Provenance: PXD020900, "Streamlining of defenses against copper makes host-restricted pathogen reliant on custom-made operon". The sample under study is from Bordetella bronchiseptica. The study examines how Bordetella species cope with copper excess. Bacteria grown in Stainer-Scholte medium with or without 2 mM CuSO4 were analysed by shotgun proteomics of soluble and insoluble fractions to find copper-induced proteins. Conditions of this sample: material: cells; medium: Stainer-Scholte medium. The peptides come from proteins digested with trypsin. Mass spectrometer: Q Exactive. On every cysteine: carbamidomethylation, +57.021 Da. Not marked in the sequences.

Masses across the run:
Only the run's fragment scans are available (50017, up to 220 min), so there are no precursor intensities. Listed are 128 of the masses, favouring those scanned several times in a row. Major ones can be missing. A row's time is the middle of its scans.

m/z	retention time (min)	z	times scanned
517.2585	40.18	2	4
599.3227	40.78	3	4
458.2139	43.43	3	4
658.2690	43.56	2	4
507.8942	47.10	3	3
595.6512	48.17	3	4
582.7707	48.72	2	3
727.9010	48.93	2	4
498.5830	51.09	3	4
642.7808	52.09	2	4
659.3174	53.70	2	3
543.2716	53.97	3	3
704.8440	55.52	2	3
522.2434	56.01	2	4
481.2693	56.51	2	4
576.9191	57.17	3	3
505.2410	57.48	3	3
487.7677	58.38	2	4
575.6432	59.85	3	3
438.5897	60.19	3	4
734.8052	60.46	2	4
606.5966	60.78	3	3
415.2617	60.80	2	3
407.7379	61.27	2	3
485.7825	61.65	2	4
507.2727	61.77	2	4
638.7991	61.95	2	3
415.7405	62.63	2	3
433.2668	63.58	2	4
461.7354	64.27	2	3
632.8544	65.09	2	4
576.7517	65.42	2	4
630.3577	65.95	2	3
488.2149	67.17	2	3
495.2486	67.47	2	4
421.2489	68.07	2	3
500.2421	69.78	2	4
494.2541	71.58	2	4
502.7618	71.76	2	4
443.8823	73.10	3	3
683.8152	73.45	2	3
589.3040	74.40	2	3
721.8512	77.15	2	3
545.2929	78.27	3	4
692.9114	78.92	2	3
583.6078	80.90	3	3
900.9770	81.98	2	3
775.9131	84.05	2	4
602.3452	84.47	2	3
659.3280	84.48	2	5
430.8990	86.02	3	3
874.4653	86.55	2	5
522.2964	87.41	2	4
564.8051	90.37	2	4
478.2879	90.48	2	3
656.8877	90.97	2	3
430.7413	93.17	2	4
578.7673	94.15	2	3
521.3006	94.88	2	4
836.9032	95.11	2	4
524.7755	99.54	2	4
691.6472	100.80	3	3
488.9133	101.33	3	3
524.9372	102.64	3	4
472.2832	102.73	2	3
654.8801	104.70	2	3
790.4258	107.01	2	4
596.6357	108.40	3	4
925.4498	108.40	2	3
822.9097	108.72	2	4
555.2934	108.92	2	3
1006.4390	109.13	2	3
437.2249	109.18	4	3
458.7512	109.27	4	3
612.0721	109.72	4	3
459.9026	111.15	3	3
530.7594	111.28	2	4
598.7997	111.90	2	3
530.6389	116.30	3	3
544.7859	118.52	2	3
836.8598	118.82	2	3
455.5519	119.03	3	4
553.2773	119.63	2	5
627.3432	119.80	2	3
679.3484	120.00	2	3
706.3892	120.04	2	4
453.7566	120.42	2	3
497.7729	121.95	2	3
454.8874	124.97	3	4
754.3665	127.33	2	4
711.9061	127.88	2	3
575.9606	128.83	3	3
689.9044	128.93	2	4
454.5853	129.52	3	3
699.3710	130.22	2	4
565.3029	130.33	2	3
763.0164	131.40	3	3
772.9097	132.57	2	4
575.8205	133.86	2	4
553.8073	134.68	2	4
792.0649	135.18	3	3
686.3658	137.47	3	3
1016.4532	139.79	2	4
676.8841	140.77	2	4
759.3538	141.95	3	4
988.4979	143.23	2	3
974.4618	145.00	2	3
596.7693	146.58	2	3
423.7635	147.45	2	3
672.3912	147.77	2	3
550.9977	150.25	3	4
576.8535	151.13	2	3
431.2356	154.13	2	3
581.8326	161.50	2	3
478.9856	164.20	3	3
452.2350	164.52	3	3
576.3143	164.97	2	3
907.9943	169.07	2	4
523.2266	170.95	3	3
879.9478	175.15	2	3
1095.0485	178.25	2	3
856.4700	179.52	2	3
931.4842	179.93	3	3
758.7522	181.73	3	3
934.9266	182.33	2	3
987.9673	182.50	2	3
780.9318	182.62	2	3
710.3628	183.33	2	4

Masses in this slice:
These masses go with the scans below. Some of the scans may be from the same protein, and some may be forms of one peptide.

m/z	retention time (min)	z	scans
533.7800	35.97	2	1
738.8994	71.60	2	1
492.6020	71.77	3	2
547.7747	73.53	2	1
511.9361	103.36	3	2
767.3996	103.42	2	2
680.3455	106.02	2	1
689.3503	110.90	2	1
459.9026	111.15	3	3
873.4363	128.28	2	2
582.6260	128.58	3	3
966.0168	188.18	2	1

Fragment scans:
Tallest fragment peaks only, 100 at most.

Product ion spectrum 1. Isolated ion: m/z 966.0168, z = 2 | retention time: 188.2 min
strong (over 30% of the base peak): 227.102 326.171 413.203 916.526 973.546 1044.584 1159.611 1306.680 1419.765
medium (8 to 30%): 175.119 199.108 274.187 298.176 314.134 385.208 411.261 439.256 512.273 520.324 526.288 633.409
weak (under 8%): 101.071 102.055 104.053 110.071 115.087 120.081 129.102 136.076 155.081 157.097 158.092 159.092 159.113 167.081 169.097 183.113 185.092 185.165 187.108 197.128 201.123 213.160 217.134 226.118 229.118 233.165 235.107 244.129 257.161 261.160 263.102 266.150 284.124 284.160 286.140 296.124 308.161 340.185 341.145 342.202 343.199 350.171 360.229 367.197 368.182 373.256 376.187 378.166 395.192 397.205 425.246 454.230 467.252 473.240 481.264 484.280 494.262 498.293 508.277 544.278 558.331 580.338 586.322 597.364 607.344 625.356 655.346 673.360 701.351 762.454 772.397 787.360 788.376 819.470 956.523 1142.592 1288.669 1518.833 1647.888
Proposed peptide: VSPEVIFDAGPGEIFVVR
Confidence: confident
Source protein: Carbonic anhydrase (cah_1, A0ABR4RKQ0)
Annotated peaks: 175.119 is y1 | 274.187 is y2 | 373.256 is y3 | 520.324 is y4 | 633.409 is y5 | 762.454 is y6 | 819.470 is y7 | 916.526 is y8 | 973.546 is y9 | 1044.584 is y10 | 1159.611 is y11 | 1306.680 is y12 | 1419.765 is y13 | 1518.833 is y14 | 1647.888 is y15 | 187.108 is b2 | 284.160 is b3 | 413.203 is b4 | 512.273 is b5 | 625.356 is b6 | 158.092 is y1-NH3 | 257.161 is y2-NH3 | 956.523 is y9-NH3 | 1142.592 is y11-NH3 | 1288.669 is y12-H2O | 169.097 is b2-H2O | 266.150 is b3-H2O | 395.192 is b4-H2O | 494.262 is b5-H2O | 607.344 is b6-H2O | 159.113 is a2 | 385.208 is a4 | 484.280 is a5 | 597.364 is a6 | 155.081 is int GP | 157.097 is int SP-CO | 167.081 is int SP-H2O | 185.092 is int SP | 185.165 is int VI-CO | 199.108 is int PE-CO | 201.123 is int EV-CO | 213.160 is int VI | 226.118 is int AGP | 227.102 is int PE | 229.118 is int EV | 233.165 is int IF-CO | 235.107 is int FD-CO | 261.160 is int IF | 263.102 is int FD | 284.124 is int PGE | 296.124 is int SPE-H2O | 308.161 is int PEV-H2O | 314.134 is int SPE | 326.171 is int PEV | 341.145 is int DAGP | 342.202 is int EVI | 360.229 is int VIF | 376.187 is int IFD | 439.256 is int PEVI | 544.278 is int PGEIF | 586.322 is int PEVIF | 701.351 is int PEVIFD | 102.055 is Imm-E | 120.081 is Imm-F

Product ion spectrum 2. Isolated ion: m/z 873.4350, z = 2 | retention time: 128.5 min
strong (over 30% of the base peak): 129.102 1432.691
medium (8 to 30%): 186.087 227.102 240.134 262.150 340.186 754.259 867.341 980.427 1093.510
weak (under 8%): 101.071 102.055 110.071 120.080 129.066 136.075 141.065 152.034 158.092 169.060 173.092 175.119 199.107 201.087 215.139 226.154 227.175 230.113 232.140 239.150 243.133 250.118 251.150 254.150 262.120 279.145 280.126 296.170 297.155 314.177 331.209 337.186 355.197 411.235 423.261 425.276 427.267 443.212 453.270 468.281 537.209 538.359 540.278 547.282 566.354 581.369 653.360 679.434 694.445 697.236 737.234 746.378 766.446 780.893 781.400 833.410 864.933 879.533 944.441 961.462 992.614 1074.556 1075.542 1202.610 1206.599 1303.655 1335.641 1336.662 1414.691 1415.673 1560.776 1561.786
Proposed peptide: GQKPEILLIGCCDSR
Confidence: confident
Source protein: Carbonic anhydrase (cah_1, A0ABR4RKQ0)
Annotated peaks: 175.119 is y1 | 262.150 is y2 | 537.209 is y4 | 697.236 is y5 | 754.259 is y6 | 867.341 is y7 | 980.427 is y8 | 1093.510 is y9 | 1206.599 is y10 | 1335.641 is y11 | 1432.691 is y12 | 1560.776 is y13 | 780.893 is y13^2 | 186.087 is b2 | 314.177 is b3 | 411.235 is b4 | 540.278 is b5 | 653.360 is b6 | 766.446 is b7 | 879.533 is b8 | 992.614 is b9 | 737.234 is y6-NH3 | 1414.691 is y12-H2O | 1415.673 is y12-NH3 | 169.060 is b2-NH3 | 296.170 is b3-H2O | 297.155 is b3-NH3 | 158.092 is a2 | 864.933 is precursor-NH3^2 | 199.107 is int PE-CO | 215.139 is int EI-CO | 226.154 is int KP | 227.102 is int PE | 227.175 is int IL | 243.133 is int EI | 337.186 is int KPE-H2O | 340.186 is int PEI | 355.197 is int KPE | 453.270 is int PEIL | 468.281 is int KPEI | 566.354 is int PEILL | 679.434 is int PEILLI | 101.071 is Imm-Q | 102.055 is Imm-E | 781.400 is y13^2 isotope | 1561.786 is y13 isotope

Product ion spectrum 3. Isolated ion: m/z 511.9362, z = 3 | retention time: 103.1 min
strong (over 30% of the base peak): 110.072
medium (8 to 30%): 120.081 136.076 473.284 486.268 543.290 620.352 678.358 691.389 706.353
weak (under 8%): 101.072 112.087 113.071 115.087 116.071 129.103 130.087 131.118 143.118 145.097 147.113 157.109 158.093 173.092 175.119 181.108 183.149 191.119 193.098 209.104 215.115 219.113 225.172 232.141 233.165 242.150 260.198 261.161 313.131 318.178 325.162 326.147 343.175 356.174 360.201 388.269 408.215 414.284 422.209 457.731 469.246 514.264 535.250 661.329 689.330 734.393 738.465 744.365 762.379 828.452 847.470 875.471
Proposed peptide: RLTDGYHAFLQGR
Confidence: confident
Source protein: Carbonic anhydrase (cah_1, A0ABR4RKQ0)
Annotated peaks: 175.119 is y1 | 232.141 is y2 | 360.201 is y3 | 473.284 is y4 | 620.352 is y5 | 691.389 is y6 | 828.452 is y7 | 486.268 is b4 | 543.290 is b5 | 706.353 is b6 | 422.209 is b7^2 | 457.731 is b8^2 | 157.109 is y1-H2O | 158.093 is y1-NH3 | 215.115 is y2-NH3 | 343.175 is y3-NH3 | 469.246 is b4-NH3 | 689.330 is b6-NH3 | 678.358 is a6 | 181.108 is int HA-CO | 191.119 is int AF-CO | 209.104 is int HA | 219.113 is int AF | 233.165 is int FL-CO | 242.150 is int LQ | 261.161 is int FL | 356.174 is int HAF | 101.072 is Imm-Q | 110.072 is Imm-H | 112.087 is Imm-R-NH3 | 120.081 is Imm-F | 136.076 is Imm-Y

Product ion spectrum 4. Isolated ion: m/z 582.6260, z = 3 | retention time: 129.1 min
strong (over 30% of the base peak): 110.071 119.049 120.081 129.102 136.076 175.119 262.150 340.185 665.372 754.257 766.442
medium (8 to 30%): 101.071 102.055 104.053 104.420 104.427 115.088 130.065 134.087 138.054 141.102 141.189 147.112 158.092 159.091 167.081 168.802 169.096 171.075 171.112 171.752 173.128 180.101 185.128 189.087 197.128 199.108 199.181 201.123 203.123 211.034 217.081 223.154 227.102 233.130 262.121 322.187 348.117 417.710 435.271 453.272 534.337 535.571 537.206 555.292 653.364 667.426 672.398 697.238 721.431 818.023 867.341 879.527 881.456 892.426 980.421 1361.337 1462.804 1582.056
Same neutral mass as scan 2, in a different charge state. Recurring here: scan 2's b8, y1, y2, y4, y5, y6, y7 and y8.
Proposed peptide: GQKPEILLIGCCDSR
Confidence: confident
Source protein: Carbonic anhydrase (cah_1, A0ABR4RKQ0)
Annotated peaks: 175.119 is y1 | 262.150 is y2 | 537.206 is y4 | 697.238 is y5 | 754.257 is y6 | 867.341 is y7 | 980.421 is y8 | 653.364 is b6 | 766.442 is b7 | 879.527 is b8 | 158.092 is a2 | 340.185 is int PEI | 453.272 is int PEIL | 101.071 is Imm-Q | 102.055 is Imm-E

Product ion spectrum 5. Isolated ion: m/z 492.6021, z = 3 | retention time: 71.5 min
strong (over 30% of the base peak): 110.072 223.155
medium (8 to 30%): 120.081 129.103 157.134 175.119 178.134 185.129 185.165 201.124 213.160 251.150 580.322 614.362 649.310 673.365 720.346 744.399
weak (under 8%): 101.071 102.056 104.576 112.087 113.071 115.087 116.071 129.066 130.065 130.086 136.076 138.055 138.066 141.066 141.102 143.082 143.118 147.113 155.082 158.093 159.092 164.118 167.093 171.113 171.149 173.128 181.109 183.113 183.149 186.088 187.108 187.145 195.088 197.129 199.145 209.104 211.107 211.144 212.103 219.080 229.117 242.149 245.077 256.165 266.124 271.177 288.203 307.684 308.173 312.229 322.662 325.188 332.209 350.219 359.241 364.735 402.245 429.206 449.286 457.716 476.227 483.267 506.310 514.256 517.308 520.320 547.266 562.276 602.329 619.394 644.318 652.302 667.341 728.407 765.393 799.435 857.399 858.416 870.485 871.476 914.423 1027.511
Proposed peptide: HIVVLGHASCGGIR
Confidence: confident
Source protein: Carbonic anhydrase (cah_1, A0ABR4RKQ0)
Annotated peaks: 175.119 is y1 | 288.203 is y2 | 402.245 is y4 | 562.276 is y5 | 649.310 is y6 | 720.346 is y7 | 857.399 is y8 | 429.206 is y8^2 | 914.423 is y9 | 457.716 is y9^2 | 1027.511 is y10 | 514.256 is y10^2 | 251.150 is b2 | 350.219 is b3 | 449.286 is b4 | 619.394 is b6 | 158.093 is y1-NH3 | 271.177 is y2-NH3 | 332.209 is b3-H2O | 223.155 is a2 | 143.118 is int LG-CO | 167.093 is int GH-CO | 171.113 is int LG | 171.149 is int VV-CO | 181.109 is int HA-CO | 185.165 is int IV-CO | 195.088 is int GH | 199.145 is int VV | 209.104 is int HA | 213.160 is int IV | 266.124 is int GHA | 308.173 is int LGH | 312.229 is int IVV | 110.072 is Imm-H | 112.087 is Imm-R-NH3

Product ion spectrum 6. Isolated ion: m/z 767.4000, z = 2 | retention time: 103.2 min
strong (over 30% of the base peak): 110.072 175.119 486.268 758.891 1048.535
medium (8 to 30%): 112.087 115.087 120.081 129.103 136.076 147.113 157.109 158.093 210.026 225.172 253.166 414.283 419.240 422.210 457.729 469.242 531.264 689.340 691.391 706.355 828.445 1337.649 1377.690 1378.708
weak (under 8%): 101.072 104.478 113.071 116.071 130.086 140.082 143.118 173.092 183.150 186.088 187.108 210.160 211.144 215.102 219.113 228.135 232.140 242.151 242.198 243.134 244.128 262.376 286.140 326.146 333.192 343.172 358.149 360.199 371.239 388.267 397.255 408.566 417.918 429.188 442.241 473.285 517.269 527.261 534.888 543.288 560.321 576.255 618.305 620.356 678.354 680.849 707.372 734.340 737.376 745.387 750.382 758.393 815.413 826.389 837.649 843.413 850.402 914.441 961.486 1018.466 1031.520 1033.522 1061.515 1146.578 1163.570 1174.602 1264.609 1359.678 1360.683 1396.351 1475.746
The same neutral mass as scan 3, at another charge and at about the same time. The peaks in common include scan 3's b8^2, y1, y2, y3, y4, y5, y6 and y7.
Proposed peptide: RLTDGYHAFLQGR
Confidence: confident
Source protein: Carbonic anhydrase (cah_1, A0ABR4RKQ0)
Annotated peaks: 175.119 is y1 | 232.140 is y2 | 360.199 is y3 | 473.285 is y4 | 620.356 is y5 | 691.391 is y6 | 828.445 is y7 | 1048.535 is y9 | 1163.570 is y10 | 1264.609 is y11 | 1377.690 is y12 | 689.340 is y12^2 | 371.239 is b3 | 486.268 is b4 | 543.288 is b5 | 706.355 is b6 | 843.413 is b7 | 422.210 is b7^2 | 914.441 is b8 | 457.729 is b8^2 | 1061.515 is b9 | 531.264 is b9^2 | 1174.602 is b10 | 1359.678 is b12 | 157.109 is y1-H2O | 158.093 is y1-NH3 | 343.172 is y3-NH3 | 1031.520 is y9-NH3 | 1360.683 is y12-NH3 | 253.166 is b2-NH3 | 469.242 is b4-NH3 | 826.389 is b7-NH3 | 242.198 is a2 | 678.354 is a6 | 815.413 is a7 | 1033.522 is a9 | 758.393 is precursor-H2O^2 | 758.891 is precursor-NH3^2 | 186.088 is int QG | 219.113 is int AF | 242.151 is int LQ | 358.149 is int GYH | 429.188 is int GYHA | 101.072 is Imm-Q | 110.072 is Imm-H | 112.087 is Imm-R-NH3 | 120.081 is Imm-F | 136.076 is Imm-Y

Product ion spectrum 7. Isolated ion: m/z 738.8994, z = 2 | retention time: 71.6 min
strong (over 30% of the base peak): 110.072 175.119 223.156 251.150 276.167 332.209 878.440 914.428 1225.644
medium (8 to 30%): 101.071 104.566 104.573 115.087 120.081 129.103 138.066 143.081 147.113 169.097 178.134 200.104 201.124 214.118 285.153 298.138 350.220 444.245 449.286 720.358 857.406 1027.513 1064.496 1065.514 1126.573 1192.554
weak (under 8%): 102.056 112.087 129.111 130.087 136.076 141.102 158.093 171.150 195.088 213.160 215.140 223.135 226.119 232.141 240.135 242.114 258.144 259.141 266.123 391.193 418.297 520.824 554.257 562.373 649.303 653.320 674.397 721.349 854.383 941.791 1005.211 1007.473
Proposed peptide: HIVVLGHASCGGIR isolated at M+1
Confidence: confident
Source protein: Carbonic anhydrase (cah_1, A0ABR4RKQ0)
Annotated peaks: 175.119 is y1 | 649.303 is y6 | 720.358 is y7 | 857.406 is y8 | 914.428 is y9 | 1027.513 is y10 | 1126.573 is y11 | 1225.644 is y12 | 251.150 is b2 | 350.220 is b3 | 449.286 is b4 | 562.373 is b5 | 158.093 is y1-NH3 | 332.209 is b3-H2O | 223.156 is a2 | 195.088 is int GH | 213.160 is int IV | 266.123 is int GHA | 110.072 is Imm-H | 112.087 is Imm-R-NH3

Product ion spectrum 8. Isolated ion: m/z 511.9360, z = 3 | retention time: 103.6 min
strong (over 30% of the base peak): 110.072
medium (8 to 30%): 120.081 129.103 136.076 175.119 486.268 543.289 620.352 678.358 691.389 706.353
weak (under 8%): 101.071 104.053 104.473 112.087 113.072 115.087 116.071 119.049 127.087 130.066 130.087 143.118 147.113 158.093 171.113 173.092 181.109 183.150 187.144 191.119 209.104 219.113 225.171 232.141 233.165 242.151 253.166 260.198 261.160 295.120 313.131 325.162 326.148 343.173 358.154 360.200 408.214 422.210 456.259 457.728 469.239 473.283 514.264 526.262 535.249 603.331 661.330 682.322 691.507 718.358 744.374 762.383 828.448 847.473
Same precursor as scan 3. Recurring here: that scan's b8^2, y1, y2, y3, y4, y5, y6 and y7.
Proposed peptide: RLTDGYHAFLQGR
Confidence: confident
Source protein: Carbonic anhydrase (cah_1, A0ABR4RKQ0)
Annotated peaks: 175.119 is y1 | 232.141 is y2 | 360.200 is y3 | 473.283 is y4 | 620.352 is y5 | 691.389 is y6 | 828.448 is y7 | 486.268 is b4 | 543.289 is b5 | 706.353 is b6 | 422.210 is b7^2 | 457.728 is b8^2 | 158.093 is y1-NH3 | 343.173 is y3-NH3 | 456.259 is y4-NH3 | 603.331 is y5-NH3 | 253.166 is b2-NH3 | 127.087 is b2-NH3^2 | 469.239 is b4-NH3 | 526.262 is b5-NH3 | 678.358 is a6 | 181.109 is int HA-CO | 191.119 is int AF-CO | 209.104 is int HA | 219.113 is int AF | 233.165 is int FL-CO | 242.151 is int LQ | 261.160 is int FL | 358.154 is int GYH | 101.071 is Imm-Q | 110.072 is Imm-H | 112.087 is Imm-R-NH3 | 120.081 is Imm-F | 136.076 is Imm-Y

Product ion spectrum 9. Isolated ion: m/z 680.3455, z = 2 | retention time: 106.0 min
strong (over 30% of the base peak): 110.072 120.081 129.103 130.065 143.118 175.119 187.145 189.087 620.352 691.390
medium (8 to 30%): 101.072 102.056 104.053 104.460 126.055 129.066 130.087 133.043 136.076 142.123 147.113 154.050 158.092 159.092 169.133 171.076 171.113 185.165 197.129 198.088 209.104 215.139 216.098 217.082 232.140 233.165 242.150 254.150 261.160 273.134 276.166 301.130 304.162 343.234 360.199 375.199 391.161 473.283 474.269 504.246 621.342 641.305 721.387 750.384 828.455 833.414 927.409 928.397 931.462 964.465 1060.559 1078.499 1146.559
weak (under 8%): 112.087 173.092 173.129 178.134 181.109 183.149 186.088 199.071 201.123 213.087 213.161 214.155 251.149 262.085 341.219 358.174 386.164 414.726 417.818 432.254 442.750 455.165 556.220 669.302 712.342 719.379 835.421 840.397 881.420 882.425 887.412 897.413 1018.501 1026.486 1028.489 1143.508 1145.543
Compared with scan 6, the neutral mass is about 174.11 Da lighter. The peaks in common include scan 6's y1, y2, y3, y4, y5, y6 and y7. Shifted by that mass: that scan's b7 to 669.302 (b6 here), b9 to 887.412 (b8 here).
Proposed peptide: LTD[Dehydrated]GYHAFLQGR
Confidence: fairly confident
Source protein: Carbonic anhydrase (cah_1, A0ABR4RKQ0)
Annotated peaks: 175.119 is y1 | 232.140 is y2 | 360.199 is y3 | 473.283 is y4 | 620.352 is y5 | 691.390 is y6 | 828.455 is y7 | 414.726 is y7^2 | 1145.543 is y10 | 215.139 is b2 | 669.302 is b6 | 887.412 is b8 | 158.092 is y1-NH3 | 197.129 is b2-H2O | 187.145 is a2 | 641.305 is a6 | 455.165 is int D[Dehydrated]GYH | 101.072 is Imm-Q | 110.072 is Imm-H | 112.087 is Imm-R-NH3 | 120.081 is Imm-F | 136.076 is Imm-Y

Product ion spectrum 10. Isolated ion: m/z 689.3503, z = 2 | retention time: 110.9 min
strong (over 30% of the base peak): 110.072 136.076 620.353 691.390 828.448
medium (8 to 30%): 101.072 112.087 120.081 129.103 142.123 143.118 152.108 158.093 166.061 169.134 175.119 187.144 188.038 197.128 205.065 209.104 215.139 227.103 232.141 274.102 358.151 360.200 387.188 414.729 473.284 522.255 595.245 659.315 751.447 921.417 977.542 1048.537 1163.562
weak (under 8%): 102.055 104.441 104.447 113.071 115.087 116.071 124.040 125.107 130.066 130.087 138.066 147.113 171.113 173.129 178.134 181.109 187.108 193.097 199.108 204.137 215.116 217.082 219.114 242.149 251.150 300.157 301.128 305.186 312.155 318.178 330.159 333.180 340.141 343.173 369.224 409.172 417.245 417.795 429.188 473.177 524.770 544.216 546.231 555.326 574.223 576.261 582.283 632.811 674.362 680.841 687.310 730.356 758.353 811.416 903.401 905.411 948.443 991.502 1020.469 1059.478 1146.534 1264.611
Relative to scan 9, this peptide measures about 18.01 Da heavier. The peaks in common include that scan's y1, y2, y3, y4, y5, y6, y7 and y7^2. Shifted by that mass: scan 9's b6 to 687.310, b8 to 905.411, y10 to 1163.562.
Proposed peptide: LTDGYHAFLQGR
Confidence: confident
Source protein: Carbonic anhydrase (cah_1, A0ABR4RKQ0)
Annotated peaks: 175.119 is y1 | 232.141 is y2 | 360.200 is y3 | 473.284 is y4 | 620.353 is y5 | 691.390 is y6 | 828.448 is y7 | 414.729 is y7^2 | 1048.537 is y9 | 524.770 is y9^2 | 1163.562 is y10 | 582.283 is y10^2 | 1264.611 is y11 | 632.811 is y11^2 | 215.139 is b2 | 387.188 is b4 | 687.310 is b6 | 758.353 is b7 | 905.411 is b8 | 158.093 is y1-NH3 | 215.116 is y2-NH3 | 343.173 is y3-NH3 | 674.362 is y6-NH3 | 811.416 is y7-NH3 | 1146.534 is y10-NH3 | 197.128 is b2-H2O | 312.155 is b3-H2O | 187.144 is a2 | 659.315 is a6 | 730.356 is a7 | 680.841 is precursor-NH3^2 | 181.109 is int HA-CO | 209.104 is int HA | 217.082 is int TD | 219.114 is int AF | 242.149 is int LQ | 274.102 is int TDG | 301.128 is int YH | 358.151 is int GYH | 429.188 is int GYHA | 473.177 is int DGYH | 101.072 is Imm-Q | 110.072 is Imm-H | 112.087 is Imm-R-NH3 | 120.081 is Imm-F | 136.076 is Imm-Y
Probably mixed in: AAGEHEPASAVAPEPVSVPPR, 3+, precursor 690.02. Ions: 369.224 is y3 | 555.326 is y5 | 595.245 is b6 | 751.447 is y7 | 977.542 is y9

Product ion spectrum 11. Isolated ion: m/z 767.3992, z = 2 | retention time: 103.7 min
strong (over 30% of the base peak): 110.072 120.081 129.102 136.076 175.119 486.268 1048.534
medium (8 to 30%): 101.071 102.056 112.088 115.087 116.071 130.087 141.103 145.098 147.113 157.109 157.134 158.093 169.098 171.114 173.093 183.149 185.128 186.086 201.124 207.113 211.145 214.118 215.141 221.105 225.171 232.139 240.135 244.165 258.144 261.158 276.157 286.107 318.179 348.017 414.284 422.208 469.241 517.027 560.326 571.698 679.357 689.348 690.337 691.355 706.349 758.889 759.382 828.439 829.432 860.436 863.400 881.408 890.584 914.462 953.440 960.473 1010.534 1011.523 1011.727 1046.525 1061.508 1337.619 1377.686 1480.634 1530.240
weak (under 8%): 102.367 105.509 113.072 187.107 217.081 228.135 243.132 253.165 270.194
The same precursor as scan 6. Shared peaks include scan 6's b8, b9, y1, y2, y7, y9, y12 and y12^2.
Proposed peptide: RLTDGYHAFLQGR
Confidence: confident
Source protein: Carbonic anhydrase (cah_1, A0ABR4RKQ0)
Annotated peaks: 175.119 is y1 | 232.139 is y2 | 828.439 is y7 | 1048.534 is y9 | 1377.686 is y12 | 689.348 is y12^2 | 270.194 is b2 | 486.268 is b4 | 706.349 is b6 | 422.208 is b7^2 | 914.462 is b8 | 1061.508 is b9 | 157.109 is y1-H2O | 158.093 is y1-NH3 | 253.165 is b2-NH3 | 469.241 is b4-NH3 | 758.889 is precursor-NH3^2 | 186.086 is int QG | 217.081 is int TD | 261.158 is int FL | 101.071 is Imm-Q | 110.072 is Imm-H | 112.088 is Imm-R-NH3 | 120.081 is Imm-F | 136.076 is Imm-Y

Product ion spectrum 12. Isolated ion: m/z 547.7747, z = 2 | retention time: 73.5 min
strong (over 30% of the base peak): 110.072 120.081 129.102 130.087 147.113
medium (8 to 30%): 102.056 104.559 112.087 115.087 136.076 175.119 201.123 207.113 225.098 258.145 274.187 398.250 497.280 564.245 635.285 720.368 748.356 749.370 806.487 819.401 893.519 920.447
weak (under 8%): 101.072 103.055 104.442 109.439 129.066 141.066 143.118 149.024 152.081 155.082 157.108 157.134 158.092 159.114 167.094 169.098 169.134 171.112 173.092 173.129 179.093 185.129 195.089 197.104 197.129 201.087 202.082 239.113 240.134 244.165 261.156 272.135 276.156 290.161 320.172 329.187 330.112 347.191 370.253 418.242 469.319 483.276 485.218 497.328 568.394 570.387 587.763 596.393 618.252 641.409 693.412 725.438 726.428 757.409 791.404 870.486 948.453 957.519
Proposed peptide: [Formyl]-SRYEALAEK
Confidence: leaning
Source protein: Carbonic anhydrase (cah_1, A0ABR4RKQ0), if the peptide is right
Annotated peaks: 147.113 is y1 | 276.156 is y2 | 347.191 is y3 | 272.135 is b2 | 564.245 is b4 | 635.285 is b5 | 748.356 is b6 | 819.401 is b7 | 948.453 is b8 | 129.102 is y1-H2O | 130.087 is y1-NH3 | 258.145 is y2-H2O | 329.187 is y3-H2O | 618.252 is b5-NH3 | 720.368 is a6 | 791.404 is a7 | 920.447 is a8 | 102.056 is Imm-E | 112.087 is Imm-R-NH3 | 136.076 is Imm-Y

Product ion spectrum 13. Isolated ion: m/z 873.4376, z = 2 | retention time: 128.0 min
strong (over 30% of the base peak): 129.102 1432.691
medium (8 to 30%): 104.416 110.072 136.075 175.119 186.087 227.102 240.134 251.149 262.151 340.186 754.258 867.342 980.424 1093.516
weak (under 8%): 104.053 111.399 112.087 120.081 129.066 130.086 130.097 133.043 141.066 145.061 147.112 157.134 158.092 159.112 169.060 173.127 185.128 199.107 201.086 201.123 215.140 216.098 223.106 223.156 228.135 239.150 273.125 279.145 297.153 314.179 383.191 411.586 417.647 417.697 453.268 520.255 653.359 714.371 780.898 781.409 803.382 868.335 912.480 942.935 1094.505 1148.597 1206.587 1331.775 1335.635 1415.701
Same neutral mass as scan 4, in a different charge state. The peaks in common include scan 4's b6, y1, y2, y6, y7 and y8.
Proposed peptide: GQKPEILLIGCCDSR
Confidence: confident
Source protein: Carbonic anhydrase (cah_1, A0ABR4RKQ0)
Annotated peaks: 175.119 is y1 | 262.151 is y2 | 754.258 is y6 | 867.342 is y7 | 980.424 is y8 | 1093.516 is y9 | 1206.587 is y10 | 1335.635 is y11 | 1432.691 is y12 | 780.898 is y13^2 | 186.087 is b2 | 314.179 is b3 | 653.359 is b6 | 169.060 is b2-NH3 | 297.153 is b3-NH3 | 158.092 is a2 | 340.186 is int PEI | 453.268 is int PEIL | 112.087 is Imm-R-NH3 | 133.043 is Imm-C(cam)

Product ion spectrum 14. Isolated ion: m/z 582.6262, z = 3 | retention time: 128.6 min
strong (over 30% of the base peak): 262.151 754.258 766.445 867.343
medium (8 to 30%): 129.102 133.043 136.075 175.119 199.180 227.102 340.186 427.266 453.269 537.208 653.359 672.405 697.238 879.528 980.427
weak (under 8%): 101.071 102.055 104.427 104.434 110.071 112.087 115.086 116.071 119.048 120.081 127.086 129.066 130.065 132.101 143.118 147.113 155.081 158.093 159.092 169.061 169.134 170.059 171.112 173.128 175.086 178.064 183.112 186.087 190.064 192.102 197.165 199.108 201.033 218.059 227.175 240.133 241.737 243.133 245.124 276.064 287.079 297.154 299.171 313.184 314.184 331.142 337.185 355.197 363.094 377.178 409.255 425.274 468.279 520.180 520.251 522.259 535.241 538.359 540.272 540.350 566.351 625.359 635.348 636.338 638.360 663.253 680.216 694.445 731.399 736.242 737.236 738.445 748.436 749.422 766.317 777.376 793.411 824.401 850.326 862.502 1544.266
Same precursor as scan 4. Recurring here: scan 4's b8, y1, y2, y4, y5, y6, y7 and y8.
Proposed peptide: GQKPEILLIGCCDSR
Confidence: confident
Source protein: Carbonic anhydrase (cah_1, A0ABR4RKQ0)
Annotated peaks: 175.119 is y1 | 262.151 is y2 | 377.178 is y3 | 537.208 is y4 | 697.238 is y5 | 754.258 is y6 | 867.343 is y7 | 980.427 is y8 | 186.087 is b2 | 314.184 is b3 | 540.272 is b5 | 653.359 is b6 | 766.445 is b7 | 879.528 is b8 | 245.124 is y2-NH3 | 520.180 is y4-NH3 | 680.216 is y5-NH3 | 736.242 is y6-H2O | 737.236 is y6-NH3 | 169.061 is b2-NH3 | 297.154 is b3-NH3 | 635.348 is b6-H2O | 636.338 is b6-NH3 | 748.436 is b7-H2O | 749.422 is b7-NH3 | 862.502 is b8-NH3 | 777.376 is b14-H2O^2 | 158.093 is a2 | 738.445 is a7 | 143.118 is int IG-CO | 171.112 is int IG | 190.064 is int GC-CO | 199.108 is int PE-CO | 199.180 is int IL-CO | 218.059 is int GC | 227.102 is int PE | 227.175 is int IL | 243.133 is int EI | 276.064 is int CD | 331.142 is int IGC | 337.185 is int KPE-H2O | 340.186 is int PEI | 355.197 is int KPE | 363.094 is int CDS | 453.269 is int PEIL | 468.279 is int KPEI | 566.351 is int PEILL | 101.071 is Imm-Q | 102.055 is Imm-E | 112.087 is Imm-R-NH3 | 133.043 is Imm-C(cam)

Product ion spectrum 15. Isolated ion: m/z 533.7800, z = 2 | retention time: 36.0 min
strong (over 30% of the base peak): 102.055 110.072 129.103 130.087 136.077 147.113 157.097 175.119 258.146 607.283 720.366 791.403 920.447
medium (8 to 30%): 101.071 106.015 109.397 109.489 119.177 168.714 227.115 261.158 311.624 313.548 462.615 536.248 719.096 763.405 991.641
Proposed peptide: SRYEALAEK
Confidence: confident
Source protein: Carbonic anhydrase (cah_1, A0ABR4RKQ0)
Annotated peaks: 147.113 is y1 | 536.248 is b4 | 607.283 is b5 | 720.366 is b6 | 791.403 is b7 | 920.447 is b8 | 129.103 is y1-H2O | 130.087 is y1-NH3 | 258.146 is y2-H2O | 227.115 is b2-NH3 | 763.405 is a7 | 102.055 is Imm-E | 136.077 is Imm-Y

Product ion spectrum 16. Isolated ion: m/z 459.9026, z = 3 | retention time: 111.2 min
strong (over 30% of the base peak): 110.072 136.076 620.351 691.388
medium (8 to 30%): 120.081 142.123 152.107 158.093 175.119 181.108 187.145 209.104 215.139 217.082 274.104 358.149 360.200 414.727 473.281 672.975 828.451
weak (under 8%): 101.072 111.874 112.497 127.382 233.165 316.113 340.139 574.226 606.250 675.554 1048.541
The same neutral mass as scan 10, in a different charge state and at about the same time. The peaks in common include that scan's y1, y3, y4, y5, y6, y7, y7^2 and y9.
Proposed peptide: LTDGYHAFLQGR
Confidence: confident
Source protein: Carbonic anhydrase (cah_1, A0ABR4RKQ0)
Annotated peaks: 175.119 is y1 | 360.200 is y3 | 473.281 is y4 | 620.351 is y5 | 691.388 is y6 | 828.451 is y7 | 414.727 is y7^2 | 1048.541 is y9 | 215.139 is b2 | 158.093 is y1-NH3 | 187.145 is a2 | 181.108 is int HA-CO | 209.104 is int HA | 217.082 is int TD | 274.104 is int TDG | 358.149 is int GYH | 101.072 is Imm-Q | 110.072 is Imm-H | 120.081 is Imm-F | 136.076 is Imm-Y

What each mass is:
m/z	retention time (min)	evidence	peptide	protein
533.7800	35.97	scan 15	SRYEALAEK	Carbonic anhydrase (A0ABR4RKQ0)
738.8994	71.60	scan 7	HIVVLGHASCGGIR isolated at M+1	Carbonic anhydrase (A0ABR4RKQ0)
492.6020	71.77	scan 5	HIVVLGHASCGGIR	Carbonic anhydrase (A0ABR4RKQ0)
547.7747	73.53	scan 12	[Formyl]-SRYEALAEK (uncertain)	Carbonic anhydrase (A0ABR4RKQ0), if the peptide is right
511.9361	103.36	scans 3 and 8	RLTDGYHAFLQGR	Carbonic anhydrase (A0ABR4RKQ0)
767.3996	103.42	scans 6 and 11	RLTDGYHAFLQGR	Carbonic anhydrase (A0ABR4RKQ0)
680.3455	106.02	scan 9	LTD[Dehydrated]GYHAFLQGR	Carbonic anhydrase (A0ABR4RKQ0)
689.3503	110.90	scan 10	LTDGYHAFLQGR	Carbonic anhydrase (A0ABR4RKQ0)
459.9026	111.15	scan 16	LTDGYHAFLQGR	Carbonic anhydrase (A0ABR4RKQ0)
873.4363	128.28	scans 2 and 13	GQKPEILLIGCCDSR	Carbonic anhydrase (A0ABR4RKQ0)
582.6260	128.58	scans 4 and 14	GQKPEILLIGCCDSR	Carbonic anhydrase (A0ABR4RKQ0)
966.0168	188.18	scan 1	VSPEVIFDAGPGEIFVVR	Carbonic anhydrase (A0ABR4RKQ0)

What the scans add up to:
- Scans 1, 2, 3, 4, 5, 6, 7, 8, 9, 10, 11, 13, 14, 15 and 16: 6 peptides of Carbonic anhydrase (cah_1, A0ABR4RKQ0). These scans cover residues 5-17, 23-64 and 99-112 of its 216 residues. Scan 12 may belong here too.